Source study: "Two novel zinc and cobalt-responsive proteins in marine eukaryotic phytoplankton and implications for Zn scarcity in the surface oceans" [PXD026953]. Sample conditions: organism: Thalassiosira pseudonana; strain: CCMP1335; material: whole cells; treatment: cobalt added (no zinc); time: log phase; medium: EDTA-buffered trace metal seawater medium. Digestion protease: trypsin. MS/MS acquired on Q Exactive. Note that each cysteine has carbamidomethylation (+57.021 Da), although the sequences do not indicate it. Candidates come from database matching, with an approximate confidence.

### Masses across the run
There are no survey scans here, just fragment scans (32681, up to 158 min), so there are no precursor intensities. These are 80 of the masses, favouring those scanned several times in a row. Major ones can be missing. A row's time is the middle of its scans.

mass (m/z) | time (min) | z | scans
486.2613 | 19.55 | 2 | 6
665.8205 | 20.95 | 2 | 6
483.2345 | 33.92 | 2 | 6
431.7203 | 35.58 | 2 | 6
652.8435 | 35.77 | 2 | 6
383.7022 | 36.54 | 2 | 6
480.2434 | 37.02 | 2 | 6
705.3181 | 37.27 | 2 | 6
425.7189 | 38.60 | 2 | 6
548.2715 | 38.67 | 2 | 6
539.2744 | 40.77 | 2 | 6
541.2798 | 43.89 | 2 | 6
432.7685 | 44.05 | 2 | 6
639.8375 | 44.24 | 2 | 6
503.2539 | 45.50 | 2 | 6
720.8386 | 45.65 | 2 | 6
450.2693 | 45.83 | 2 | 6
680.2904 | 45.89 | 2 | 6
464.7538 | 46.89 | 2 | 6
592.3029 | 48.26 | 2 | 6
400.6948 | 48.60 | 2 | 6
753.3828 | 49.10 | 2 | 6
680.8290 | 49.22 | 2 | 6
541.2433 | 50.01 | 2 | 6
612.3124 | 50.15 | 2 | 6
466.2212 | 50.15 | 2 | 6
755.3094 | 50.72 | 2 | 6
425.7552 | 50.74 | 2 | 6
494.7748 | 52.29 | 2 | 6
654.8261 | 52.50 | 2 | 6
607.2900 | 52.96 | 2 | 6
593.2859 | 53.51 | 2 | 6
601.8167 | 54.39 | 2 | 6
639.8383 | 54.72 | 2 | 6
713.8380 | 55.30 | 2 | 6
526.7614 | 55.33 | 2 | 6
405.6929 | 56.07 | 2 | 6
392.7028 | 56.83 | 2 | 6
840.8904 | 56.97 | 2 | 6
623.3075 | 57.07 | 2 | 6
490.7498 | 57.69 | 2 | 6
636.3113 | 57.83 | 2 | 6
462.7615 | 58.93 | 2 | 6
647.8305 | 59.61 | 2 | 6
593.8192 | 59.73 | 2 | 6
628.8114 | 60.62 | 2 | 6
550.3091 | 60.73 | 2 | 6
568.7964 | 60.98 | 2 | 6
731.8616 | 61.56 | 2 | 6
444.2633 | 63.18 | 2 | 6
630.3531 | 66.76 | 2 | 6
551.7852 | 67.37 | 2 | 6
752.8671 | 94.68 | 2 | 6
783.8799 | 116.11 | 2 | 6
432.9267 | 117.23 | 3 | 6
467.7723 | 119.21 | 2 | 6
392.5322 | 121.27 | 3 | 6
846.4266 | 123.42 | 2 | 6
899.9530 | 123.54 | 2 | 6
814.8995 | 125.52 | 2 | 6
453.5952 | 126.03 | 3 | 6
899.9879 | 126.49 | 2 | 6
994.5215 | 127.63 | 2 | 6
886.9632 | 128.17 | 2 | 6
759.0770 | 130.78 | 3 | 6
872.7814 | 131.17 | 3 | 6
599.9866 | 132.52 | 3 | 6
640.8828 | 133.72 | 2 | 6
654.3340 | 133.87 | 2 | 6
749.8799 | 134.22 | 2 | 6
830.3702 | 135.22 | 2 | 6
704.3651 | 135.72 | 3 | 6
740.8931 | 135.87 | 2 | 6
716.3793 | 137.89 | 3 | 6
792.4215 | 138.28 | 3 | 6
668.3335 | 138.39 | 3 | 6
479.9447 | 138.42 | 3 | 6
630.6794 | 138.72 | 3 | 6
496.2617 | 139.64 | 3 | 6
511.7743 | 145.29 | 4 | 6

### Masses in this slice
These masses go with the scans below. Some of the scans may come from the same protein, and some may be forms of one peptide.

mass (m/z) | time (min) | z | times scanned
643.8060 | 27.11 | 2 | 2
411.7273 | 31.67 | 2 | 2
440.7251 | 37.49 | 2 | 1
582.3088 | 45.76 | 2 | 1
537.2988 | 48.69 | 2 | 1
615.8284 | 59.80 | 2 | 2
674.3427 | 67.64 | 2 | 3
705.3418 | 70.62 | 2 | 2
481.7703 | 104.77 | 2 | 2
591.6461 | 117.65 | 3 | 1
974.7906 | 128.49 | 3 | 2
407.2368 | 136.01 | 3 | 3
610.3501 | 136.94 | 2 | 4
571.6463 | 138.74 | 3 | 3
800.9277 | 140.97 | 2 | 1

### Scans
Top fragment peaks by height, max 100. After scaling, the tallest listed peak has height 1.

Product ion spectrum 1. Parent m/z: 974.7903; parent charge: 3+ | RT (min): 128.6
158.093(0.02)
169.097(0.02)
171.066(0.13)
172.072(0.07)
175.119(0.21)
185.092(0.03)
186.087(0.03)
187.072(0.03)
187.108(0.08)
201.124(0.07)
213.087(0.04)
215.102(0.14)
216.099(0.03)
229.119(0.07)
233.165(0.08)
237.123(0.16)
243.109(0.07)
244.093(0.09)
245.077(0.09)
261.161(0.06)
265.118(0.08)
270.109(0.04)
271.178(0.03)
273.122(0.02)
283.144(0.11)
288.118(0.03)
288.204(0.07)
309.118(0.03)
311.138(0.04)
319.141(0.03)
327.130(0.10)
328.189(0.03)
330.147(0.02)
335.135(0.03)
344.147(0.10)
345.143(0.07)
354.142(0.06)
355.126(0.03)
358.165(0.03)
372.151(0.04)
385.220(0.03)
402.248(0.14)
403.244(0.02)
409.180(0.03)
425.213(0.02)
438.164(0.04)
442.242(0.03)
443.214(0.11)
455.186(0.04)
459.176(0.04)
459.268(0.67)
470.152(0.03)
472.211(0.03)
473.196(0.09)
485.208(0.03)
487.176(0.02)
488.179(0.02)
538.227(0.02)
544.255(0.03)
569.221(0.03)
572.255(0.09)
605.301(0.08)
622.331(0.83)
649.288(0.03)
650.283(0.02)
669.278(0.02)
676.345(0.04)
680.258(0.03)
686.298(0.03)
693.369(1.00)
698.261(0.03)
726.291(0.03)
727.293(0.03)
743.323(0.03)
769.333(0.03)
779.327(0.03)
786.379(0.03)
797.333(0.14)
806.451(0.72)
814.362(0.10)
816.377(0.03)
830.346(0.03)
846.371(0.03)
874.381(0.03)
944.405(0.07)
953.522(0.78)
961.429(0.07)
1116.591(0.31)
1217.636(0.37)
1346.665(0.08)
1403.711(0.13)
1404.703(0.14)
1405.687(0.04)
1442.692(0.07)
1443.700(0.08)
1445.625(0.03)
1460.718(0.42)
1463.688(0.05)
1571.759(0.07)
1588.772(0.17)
Fragment assignments: no assignments
Best hit: unassigned

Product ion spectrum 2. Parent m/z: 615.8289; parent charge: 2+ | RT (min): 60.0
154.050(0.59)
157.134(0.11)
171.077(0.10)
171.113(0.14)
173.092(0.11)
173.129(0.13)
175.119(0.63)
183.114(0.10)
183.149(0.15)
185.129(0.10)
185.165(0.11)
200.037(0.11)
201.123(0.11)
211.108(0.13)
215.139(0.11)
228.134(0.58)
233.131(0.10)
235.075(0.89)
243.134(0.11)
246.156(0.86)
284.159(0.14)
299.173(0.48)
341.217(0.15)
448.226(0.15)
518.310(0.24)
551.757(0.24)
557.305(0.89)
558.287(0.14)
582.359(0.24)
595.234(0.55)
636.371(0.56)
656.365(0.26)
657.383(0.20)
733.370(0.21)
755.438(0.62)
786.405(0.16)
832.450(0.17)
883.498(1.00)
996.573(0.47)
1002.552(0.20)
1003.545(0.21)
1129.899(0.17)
Fragment assignments: 175.119: y(1) +R, 246.156: y(2) +A, 557.305: y(5) +PVD, 656.365: y(6) +V, 755.438: y(7) +V, 883.498: y(9) +GA, 996.573: y(10) +L, 235.075: b(2) +SM[+15.9949], 171.077: b(2)-CH4SO, 284.159: b(3)-CH4SO, 171.113: int. LG, 228.134: int. GAV, 341.217: int. LGAV
Best hit: SM[+15.9949]LGAVVPVDAR
Certainty: firm, 99%
Protein: Sodium dependent bile acid symporter (THAPSDRAFT_711, B8CAH3, Thalassiosira pseudonana)

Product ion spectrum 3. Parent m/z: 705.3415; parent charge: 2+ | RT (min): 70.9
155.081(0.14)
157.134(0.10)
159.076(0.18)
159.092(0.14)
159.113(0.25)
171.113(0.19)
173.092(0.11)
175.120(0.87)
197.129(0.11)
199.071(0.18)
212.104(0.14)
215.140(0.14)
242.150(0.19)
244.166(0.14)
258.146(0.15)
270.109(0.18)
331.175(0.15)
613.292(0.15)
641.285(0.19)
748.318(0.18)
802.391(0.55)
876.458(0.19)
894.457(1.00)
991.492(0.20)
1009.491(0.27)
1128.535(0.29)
Fragment assignments: no assignments
Best hit: no reliable match

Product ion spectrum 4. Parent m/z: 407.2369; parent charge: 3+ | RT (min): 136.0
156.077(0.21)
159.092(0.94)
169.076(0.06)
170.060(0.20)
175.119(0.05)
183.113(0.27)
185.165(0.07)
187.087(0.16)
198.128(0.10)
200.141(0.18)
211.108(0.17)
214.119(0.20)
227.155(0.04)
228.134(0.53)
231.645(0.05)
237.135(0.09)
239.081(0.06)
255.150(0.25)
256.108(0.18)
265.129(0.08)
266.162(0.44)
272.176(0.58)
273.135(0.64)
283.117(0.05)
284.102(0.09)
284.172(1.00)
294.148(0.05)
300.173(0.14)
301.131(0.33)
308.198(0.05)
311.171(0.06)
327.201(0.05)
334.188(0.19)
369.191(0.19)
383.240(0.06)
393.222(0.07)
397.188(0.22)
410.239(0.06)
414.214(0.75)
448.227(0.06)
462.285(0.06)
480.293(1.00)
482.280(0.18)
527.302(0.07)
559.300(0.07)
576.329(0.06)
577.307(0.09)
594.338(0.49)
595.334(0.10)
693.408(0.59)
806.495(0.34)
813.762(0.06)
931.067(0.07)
Fragment assignments: 284.172: y(2) +HK, 383.240: y(3) +V, 480.293: y(4) +P, 594.338: y(5) +N, 693.408: y(6) +V, 806.495: y(7) +I, 228.134: b(2) +IN, 414.214: b(3) +W, 527.302: b(4) +I, 266.162: y(2)-H2O, 462.285: y(4)-H2O, 577.307: y(5)-NH3, 211.108: b(2)-NH3, 397.188: b(3)-NH3, 200.141: a(2), 214.119: int. VN, 237.135: int. VH, 272.176: int. WI-CO, 273.135: int. NW-CO, 300.173: int. WI, 301.131: int. NW, 311.171: int. VNP, 327.201: int. IVN, 334.188: int. PVH, 410.239: int. VNPV, 159.092: immonium W
Best hit: INWIVNPVHK
Certainty: firm, 99%
Protein: Ribosomal protein L15 (RL15, B8BS57, Thalassiosira pseudonana)

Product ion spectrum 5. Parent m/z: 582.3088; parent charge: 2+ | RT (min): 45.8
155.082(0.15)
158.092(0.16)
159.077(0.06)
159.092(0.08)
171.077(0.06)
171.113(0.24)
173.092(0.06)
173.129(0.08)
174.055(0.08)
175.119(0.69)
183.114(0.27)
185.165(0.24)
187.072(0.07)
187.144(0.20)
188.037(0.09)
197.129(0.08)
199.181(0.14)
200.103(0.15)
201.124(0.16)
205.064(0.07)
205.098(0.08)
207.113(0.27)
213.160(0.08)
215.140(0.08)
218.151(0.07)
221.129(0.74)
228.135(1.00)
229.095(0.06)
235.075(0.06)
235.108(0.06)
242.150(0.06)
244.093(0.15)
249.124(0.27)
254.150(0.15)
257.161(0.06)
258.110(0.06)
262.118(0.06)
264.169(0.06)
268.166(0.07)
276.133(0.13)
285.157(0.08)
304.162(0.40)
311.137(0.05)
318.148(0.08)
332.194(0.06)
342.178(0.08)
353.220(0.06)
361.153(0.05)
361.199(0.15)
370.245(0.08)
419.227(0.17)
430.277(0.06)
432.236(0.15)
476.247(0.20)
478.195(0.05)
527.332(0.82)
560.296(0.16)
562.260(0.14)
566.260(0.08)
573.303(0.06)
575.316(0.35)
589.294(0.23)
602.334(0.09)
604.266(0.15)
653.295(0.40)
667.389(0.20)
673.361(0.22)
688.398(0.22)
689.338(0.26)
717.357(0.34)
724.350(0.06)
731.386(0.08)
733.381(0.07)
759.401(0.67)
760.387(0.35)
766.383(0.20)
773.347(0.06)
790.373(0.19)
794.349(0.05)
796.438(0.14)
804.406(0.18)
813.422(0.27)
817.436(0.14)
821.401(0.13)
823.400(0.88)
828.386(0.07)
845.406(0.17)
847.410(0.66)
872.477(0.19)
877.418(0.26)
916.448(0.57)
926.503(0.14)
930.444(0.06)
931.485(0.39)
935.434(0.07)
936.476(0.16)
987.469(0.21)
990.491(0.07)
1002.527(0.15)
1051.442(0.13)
Fragment assignments: 218.151: y(2) +AK, 332.194: y(3) +N, 419.227: y(4) +S, 566.260: y(5) +M[+15.9949], 653.295: y(6) +S, 766.383: y(7) +L, 823.400: y(8) +G, 936.476: y(9) +I, 228.135: b(3) +AGV, 201.124: y(2)-NH3, 589.294: y(6)-CH4SO, 318.148: y(6)-H2O^2+, 759.401: y(8)-CH4SO, 573.303: p-H2O^2+
Best hit: AGVIGLSM[+15.9949]SNAK
Certainty: firm, 99%
Protein: 3-oxoacyl-[acyl-carrier-protein] reductase (THAPSDRAFT_270321, B8BTK3, Thalassiosira pseudonana)

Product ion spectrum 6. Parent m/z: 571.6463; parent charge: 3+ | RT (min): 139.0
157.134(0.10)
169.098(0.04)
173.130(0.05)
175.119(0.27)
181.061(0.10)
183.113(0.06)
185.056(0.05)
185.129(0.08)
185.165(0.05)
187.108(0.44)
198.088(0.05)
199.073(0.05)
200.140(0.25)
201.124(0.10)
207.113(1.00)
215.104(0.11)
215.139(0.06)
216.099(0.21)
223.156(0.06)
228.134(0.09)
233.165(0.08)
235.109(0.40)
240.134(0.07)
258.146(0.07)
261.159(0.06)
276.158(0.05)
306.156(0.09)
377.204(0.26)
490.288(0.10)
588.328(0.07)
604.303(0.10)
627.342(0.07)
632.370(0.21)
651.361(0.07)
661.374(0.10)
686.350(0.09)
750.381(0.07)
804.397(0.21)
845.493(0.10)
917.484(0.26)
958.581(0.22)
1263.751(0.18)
Fragment assignments: 276.158: y(2) +EK, 377.204: y(3) +T, 490.288: y(4) +L, 845.493: y(7) +ELI, 958.581: y(8) +I, 1263.751: y(11) +PAH, 632.370: y(11)^2+, 235.109: b(2) +YA, 258.146: y(2)-H2O, 207.113: a(2), 169.098: int. PA, 198.088: int. SQ-H2O, 215.139: int. LT, 216.099: int. SQ, 306.156: int. PAH
Best hit: YASQPAHIELILTEK
Certainty: firm, 99%
Protein: RL17, ribosomal protein 17-like 60S large ribosomal subunit (RL17, B8BY08, Thalassiosira pseudonana)

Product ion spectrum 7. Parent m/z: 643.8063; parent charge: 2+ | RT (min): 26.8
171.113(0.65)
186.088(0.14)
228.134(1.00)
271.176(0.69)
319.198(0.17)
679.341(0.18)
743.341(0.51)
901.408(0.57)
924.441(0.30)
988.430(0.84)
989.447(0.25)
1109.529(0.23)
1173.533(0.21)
Fragment assignments: 319.198: y(3) +TAK, 743.341: y(7), 901.408: y(9) +GT, 988.430: y(10) +S, 1173.533: y(13) +GGA, 171.113: b(2) +LG, 228.134: b(3) +G, 679.341: y(7)-CH4SO, 924.441: y(10)-CH4SO, 1109.529: y(13)-CH4SO, 186.088: int. GGA
Best hit: LGGASGTGM[+15.9949]GYTAK
Certainty: firm, 99%
Protein: Uncharacterized protein (THAPSDRAFT_4946, B8C0R6, Thalassiosira pseudonana)

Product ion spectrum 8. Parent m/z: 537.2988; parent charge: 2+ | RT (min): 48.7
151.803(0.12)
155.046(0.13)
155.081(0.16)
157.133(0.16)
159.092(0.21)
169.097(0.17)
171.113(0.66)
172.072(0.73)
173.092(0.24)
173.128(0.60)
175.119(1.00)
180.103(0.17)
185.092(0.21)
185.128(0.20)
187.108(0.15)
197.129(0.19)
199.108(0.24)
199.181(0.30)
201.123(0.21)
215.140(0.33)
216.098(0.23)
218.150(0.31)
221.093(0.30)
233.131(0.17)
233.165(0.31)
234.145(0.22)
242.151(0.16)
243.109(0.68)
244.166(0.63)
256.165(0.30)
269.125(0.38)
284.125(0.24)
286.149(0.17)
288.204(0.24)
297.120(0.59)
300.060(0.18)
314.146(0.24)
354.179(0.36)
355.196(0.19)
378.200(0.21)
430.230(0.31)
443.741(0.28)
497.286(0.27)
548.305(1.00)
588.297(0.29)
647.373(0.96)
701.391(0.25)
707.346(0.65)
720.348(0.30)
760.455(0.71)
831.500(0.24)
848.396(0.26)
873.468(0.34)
Fragment assignments: 234.145: y(2) +SK, 378.200: y(4) +GS, 548.305: y(6) +GL, 647.373: y(7) +V, 760.455: y(8) +L, 831.500: y(9) +A, 172.072: b(2) +GN, 243.109: b(3) +A, 314.146: b(4) +A, 155.046: b(2)-NH3, 297.120: b(4)-NH3, 286.149: a(4), 256.165: int. AAL
Best hit: GNAALVGLGSSK
Certainty: good, 95%
Protein: FAD-binding FR-type domain-containing protein (THAPSDRAFT_24484, B8CAB2, Thalassiosira pseudonana)

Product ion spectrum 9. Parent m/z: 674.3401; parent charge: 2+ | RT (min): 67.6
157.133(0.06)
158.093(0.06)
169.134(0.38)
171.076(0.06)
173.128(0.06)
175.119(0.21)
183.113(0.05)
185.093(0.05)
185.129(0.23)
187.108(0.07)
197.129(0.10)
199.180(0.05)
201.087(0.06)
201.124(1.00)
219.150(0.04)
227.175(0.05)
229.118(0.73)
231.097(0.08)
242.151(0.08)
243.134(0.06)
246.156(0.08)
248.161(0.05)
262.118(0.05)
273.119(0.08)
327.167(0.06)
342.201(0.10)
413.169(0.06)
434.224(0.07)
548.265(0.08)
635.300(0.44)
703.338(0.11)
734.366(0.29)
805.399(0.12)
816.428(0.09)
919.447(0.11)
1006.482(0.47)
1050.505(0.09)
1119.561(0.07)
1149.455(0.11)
Fragment assignments: 248.161: y(2) +TK, 434.224: y(4) +GE, 548.265: y(5) +N, 635.300: y(6) +S, 734.366: y(7) +V, 805.399: y(8) +A, 919.447: y(9) +N, 1006.482: y(10) +S, 1119.561: y(11) +L, 229.118: b(2) +DL, 342.201: b(3) +L, 201.124: a(2), 187.108: int. VS, 199.180: int. LL-CO, 227.175: int. LL, 231.097: int. ET, 273.119: int. SNA
Best hit: DLLSNAVSNGETK
Certainty: firm, 99%
Protein: RL17, ribosomal protein 17-like 60S large ribosomal subunit (RL17, B8BY08, Thalassiosira pseudonana)

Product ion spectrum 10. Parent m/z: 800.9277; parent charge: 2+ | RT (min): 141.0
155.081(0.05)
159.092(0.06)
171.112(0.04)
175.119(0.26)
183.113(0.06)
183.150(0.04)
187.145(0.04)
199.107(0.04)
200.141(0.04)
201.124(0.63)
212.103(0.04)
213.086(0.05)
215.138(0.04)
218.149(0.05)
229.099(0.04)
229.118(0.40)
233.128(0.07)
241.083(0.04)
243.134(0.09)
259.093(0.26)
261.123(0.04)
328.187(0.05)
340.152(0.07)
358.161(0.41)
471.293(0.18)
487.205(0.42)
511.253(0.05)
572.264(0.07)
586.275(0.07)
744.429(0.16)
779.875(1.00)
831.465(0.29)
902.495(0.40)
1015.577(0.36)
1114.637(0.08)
Fragment assignments: 218.149: y(2) +AK, 744.429: y(7), 831.465: y(8) +S, 902.495: y(9) +A, 1015.577: y(10) +L, 1114.637: y(11) +V, 229.118: b(2) +DL, 358.161: b(3) +E, 487.205: b(4) +E, 586.275: b(5) +V, 200.141: y(2)-H2O, 340.152: b(3)-H2O, 201.124: a(2), 215.138: int. LE-CO, 241.083: int. EE-H2O, 243.134: int. LE, 259.093: int. EE
Best hit: DLEEVLASGNELLAK
Certainty: firm, 99%
Protein: 60S ACIDIC ribosomal protein P2 (THAPSDRAFT_20069, B8BTG2, Thalassiosira pseudonana)

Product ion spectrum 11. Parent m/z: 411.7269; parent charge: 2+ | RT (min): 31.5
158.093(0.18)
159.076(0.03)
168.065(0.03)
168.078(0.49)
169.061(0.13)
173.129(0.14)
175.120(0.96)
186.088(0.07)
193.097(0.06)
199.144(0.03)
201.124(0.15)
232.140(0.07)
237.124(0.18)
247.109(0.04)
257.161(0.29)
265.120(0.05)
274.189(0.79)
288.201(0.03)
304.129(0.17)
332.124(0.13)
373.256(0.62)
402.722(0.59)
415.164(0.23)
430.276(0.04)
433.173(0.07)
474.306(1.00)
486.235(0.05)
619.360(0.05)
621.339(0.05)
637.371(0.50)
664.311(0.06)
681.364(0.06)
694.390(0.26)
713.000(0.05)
Fragment assignments: 175.120: y(1) +R, 274.189: y(2) +V, 373.256: y(3) +V, 474.306: y(4) +T, 637.371: y(5) +Y, 694.390: y(6) +G, 186.088: b(2) +QG, 257.161: y(2)-NH3, 619.360: y(5)-H2O, 168.078: b(2)-H2O, 169.061: b(2)-NH3, 332.124: b(3)-NH3, 433.173: b(4)-NH3, 158.093: a(2), 402.722: p-H2O^2+, 173.129: int. TV-CO, 199.144: int. VV, 201.124: int. TV, 237.124: int. YT-CO, 247.109: int. YT-H2O, 265.120: int. YT
Best hit: QGYTVVR
Certainty: firm, 99%
Protein: Ribosomal protein L15 (RL15, B8BS57, Thalassiosira pseudonana)

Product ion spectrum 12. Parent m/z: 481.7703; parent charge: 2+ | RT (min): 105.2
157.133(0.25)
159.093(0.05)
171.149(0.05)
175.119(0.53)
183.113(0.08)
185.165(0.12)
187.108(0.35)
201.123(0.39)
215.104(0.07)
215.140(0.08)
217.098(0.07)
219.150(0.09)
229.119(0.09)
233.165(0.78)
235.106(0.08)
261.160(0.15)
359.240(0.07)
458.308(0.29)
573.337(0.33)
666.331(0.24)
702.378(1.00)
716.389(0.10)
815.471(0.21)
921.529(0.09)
Fragment assignments: 175.119: y(1) +R, 359.240: y(3) +LA, 458.308: y(4) +V, 573.337: y(5) +D, 702.378: y(6) +E, 261.160: b(2) +FL, 233.165: a(2), 187.108: int. DV-CO, 215.104: int. DV
Best hit: FLEDVLAR
Certainty: firm, 99%
Protein: RL17, ribosomal protein 17-like 60S large ribosomal subunit (RL17, B8BY08, Thalassiosira pseudonana)

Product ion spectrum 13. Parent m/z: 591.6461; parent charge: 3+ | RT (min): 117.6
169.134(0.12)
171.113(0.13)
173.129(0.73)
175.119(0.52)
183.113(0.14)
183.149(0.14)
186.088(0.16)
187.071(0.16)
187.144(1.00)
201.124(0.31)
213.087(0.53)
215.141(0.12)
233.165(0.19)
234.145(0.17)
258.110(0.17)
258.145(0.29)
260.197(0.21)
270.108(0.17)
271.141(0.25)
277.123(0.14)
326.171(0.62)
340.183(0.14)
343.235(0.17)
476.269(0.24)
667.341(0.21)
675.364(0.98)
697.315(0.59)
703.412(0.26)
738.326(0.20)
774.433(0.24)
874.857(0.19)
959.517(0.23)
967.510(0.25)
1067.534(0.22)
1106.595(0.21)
Fragment assignments: 234.145: y(2) +SK, 476.269: y(4) +EI, 675.364: y(6) +AQ, 774.433: y(7) +V, 959.517: y(9) +GQ, 1106.595: y(10) +F, 271.141: b(3) +AAQ, 667.341: b(7), 326.171: int. PDL
Best hit: AAQPDLAFGQVAQEISK
Certainty: good, 90%
Protein: HMG box domain-containing protein (THAPSDRAFT_36592, B8LC25, Thalassiosira pseudonana)

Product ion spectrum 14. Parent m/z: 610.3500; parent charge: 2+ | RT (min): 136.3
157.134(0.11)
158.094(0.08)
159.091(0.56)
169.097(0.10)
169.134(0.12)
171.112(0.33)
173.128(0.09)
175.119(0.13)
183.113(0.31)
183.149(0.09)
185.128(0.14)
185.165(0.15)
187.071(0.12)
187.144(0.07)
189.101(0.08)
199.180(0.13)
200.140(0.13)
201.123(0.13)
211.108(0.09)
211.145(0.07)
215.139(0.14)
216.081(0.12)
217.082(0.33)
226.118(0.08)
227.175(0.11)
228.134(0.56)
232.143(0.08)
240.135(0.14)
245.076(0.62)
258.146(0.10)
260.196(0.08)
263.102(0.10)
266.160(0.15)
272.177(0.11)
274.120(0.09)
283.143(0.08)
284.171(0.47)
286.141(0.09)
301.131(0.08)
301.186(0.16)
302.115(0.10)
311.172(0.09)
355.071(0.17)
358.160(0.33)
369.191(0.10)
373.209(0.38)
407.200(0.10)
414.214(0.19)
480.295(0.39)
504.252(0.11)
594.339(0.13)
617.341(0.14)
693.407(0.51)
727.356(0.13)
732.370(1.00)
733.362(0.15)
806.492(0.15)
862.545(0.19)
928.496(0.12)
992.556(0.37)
Same neutral mass as scan 4, at another charge and at about the same time. Recurring here: scan 4's b(2), b(3), y(2), y(4), y(5), y(6) and y(7).
Fragment assignments: 284.171: y(2) +HK, 480.295: y(4) +PV, 594.339: y(5) +N, 693.407: y(6) +V, 806.492: y(7) +I, 992.556: y(8) +W, 228.134: b(2) +IN, 414.214: b(3) +W, 266.160: y(2)-H2O, 211.108: b(2)-NH3, 200.140: a(2), 311.172: int. VNP, 159.091: immonium W
Best hit: INWIVNPVHK
Certainty: firm, 99%
Protein: Ribosomal protein L15 (RL15, B8BS57, Thalassiosira pseudonana)

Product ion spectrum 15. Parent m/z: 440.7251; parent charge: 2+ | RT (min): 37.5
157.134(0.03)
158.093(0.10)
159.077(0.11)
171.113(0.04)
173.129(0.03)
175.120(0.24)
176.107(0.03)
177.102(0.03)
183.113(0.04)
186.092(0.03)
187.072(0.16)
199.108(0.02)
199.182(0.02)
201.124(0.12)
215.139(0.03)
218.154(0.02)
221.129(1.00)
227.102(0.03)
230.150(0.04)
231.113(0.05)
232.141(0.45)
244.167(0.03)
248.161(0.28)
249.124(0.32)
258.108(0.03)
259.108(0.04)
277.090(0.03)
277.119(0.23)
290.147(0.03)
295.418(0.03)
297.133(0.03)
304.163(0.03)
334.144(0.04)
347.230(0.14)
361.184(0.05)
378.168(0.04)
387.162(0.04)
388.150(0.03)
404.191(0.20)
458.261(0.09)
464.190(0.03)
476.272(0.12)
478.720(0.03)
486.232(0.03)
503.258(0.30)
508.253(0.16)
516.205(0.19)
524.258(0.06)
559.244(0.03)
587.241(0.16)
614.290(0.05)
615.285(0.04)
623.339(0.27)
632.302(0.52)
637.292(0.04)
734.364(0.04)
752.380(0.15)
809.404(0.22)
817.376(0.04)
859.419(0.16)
Fragment assignments: 248.161: y(2) +TK, 347.230: y(3) +V, 476.272: y(4) +E, 623.339: y(5) +F, 752.380: y(6) +E, 809.404: y(7) +G, 258.108: b(3) +AGE, 230.150: y(2)-H2O, 458.261: y(4)-H2O, 734.364: y(6)-H2O, 387.162: b(4)-H2O, 516.205: b(5)-H2O, 615.285: b(6)-H2O
Best hit: AGEFEVTK
Certainty: firm, 98%
Protein: CRAL-TRIO domain-containing protein (THAPSDRAFT_24725, B8CBU4, Thalassiosira pseudonana)

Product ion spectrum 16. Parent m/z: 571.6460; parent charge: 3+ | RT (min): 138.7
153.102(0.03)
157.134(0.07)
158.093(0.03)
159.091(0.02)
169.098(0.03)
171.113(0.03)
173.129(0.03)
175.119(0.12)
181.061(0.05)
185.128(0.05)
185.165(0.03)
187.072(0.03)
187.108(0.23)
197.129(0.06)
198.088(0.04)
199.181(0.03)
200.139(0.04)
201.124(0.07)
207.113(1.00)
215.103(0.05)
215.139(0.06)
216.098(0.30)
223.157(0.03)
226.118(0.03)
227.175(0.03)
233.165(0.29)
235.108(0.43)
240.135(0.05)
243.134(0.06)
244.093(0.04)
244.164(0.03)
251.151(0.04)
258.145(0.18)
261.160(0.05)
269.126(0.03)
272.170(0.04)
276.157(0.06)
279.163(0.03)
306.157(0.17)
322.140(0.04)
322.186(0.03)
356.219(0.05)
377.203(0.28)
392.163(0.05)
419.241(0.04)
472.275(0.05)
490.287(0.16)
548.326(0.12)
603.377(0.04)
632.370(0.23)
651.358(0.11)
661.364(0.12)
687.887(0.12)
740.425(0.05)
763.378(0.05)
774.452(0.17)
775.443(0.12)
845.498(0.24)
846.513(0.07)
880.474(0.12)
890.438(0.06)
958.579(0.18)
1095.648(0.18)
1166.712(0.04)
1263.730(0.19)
Same precursor as scan 6 and at about the same time. Recurring here: scan 6's b(2), y(2), y(3), y(4), y(7), y(8), y(11) and y(11)^2+.
Fragment assignments: 276.157: y(2) +EK, 377.203: y(3) +T, 490.287: y(4) +L, 603.377: y(5) +I, 845.498: y(7) +EL, 958.579: y(8) +I, 1095.648: y(9) +H, 548.326: y(9)^2+, 1263.730: y(11) +PA, 632.370: y(11)^2+, 775.443: y(14)^2+ +ASQ, 235.108: b(2) +YA, 322.140: b(3) +S, 258.145: y(2)-H2O, 472.275: y(4)-H2O, 687.887: y(12)-NH3^2+, 207.113: a(2), 169.098: int. PA, 197.129: int. LT-H2O, 198.088: int. SQ-H2O, 199.181: int. LI-CO, 215.139: int. LT, 216.098: int. SQ, 223.157: int. HI-CO, 226.118: int. QP, 227.175: int. LI, 243.134: int. IE, 251.151: int. HI, 306.157: int. PAH, 322.186: int. AHI, 356.219: int. IEL, 419.241: int. PAHI, 661.364: int. PAHIEL
Best hit: YASQPAHIELILTEK
Certainty: firm, 99%
Protein: RL17, ribosomal protein 17-like 60S large ribosomal subunit (RL17, B8BY08, Thalassiosira pseudonana)

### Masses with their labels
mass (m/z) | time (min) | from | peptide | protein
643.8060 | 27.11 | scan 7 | LGGASGTGM[+15.9949]GYTAK | Uncharacterized protein (B8C0R6)
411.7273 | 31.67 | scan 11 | QGYTVVR | RL15
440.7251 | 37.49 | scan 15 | AGEFEVTK | CRAL-TRIO domain-containing protein (B8CBU4)
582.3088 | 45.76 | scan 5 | AGVIGLSM[+15.9949]SNAK | 3-oxoacyl-[acyl-carrier-protein] reductase (B8BTK3)
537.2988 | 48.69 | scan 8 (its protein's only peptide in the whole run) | GNAALVGLGSSK | FAD-binding FR-type domain-containing protein (B8CAB2) (rests on one peptide)
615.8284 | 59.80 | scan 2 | SM[+15.9949]LGAVVPVDAR | Sodium dependent bile acid symporter (B8CAH3)
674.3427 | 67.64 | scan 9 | DLLSNAVSNGETK | RL17
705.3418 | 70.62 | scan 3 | unlabelled | -
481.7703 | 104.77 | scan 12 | FLEDVLAR | RL17
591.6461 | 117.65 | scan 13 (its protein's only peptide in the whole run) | AAQPDLAFGQVAQEISK | HMG box domain-containing protein (B8LC25) (rests on one peptide)
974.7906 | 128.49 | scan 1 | unlabelled | -
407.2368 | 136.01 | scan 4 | INWIVNPVHK | RL15
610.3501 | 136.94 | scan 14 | INWIVNPVHK | RL15
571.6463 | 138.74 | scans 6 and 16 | YASQPAHIELILTEK | RL17
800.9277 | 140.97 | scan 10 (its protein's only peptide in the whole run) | DLEEVLASGNELLAK | 60S ACIDIC ribosomal protein P2 (B8BTG2) (rests on one peptide)

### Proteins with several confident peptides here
- Scans 4, 11 and 14: 2 peptides of Ribosomal protein L15 (RL15, B8BS57, Thalassiosira pseudonana). These scans cover residues 57-63 and 148-157 of its 205 residues.
- Scans 6, 9, 12 and 16: 3 peptides of RL17, ribosomal protein 17-like 60S large ribosomal subunit (RL17, B8BY08, Thalassiosira pseudonana). These scans cover residues 47-54, 95-107 and 141-155 of its 161 residues.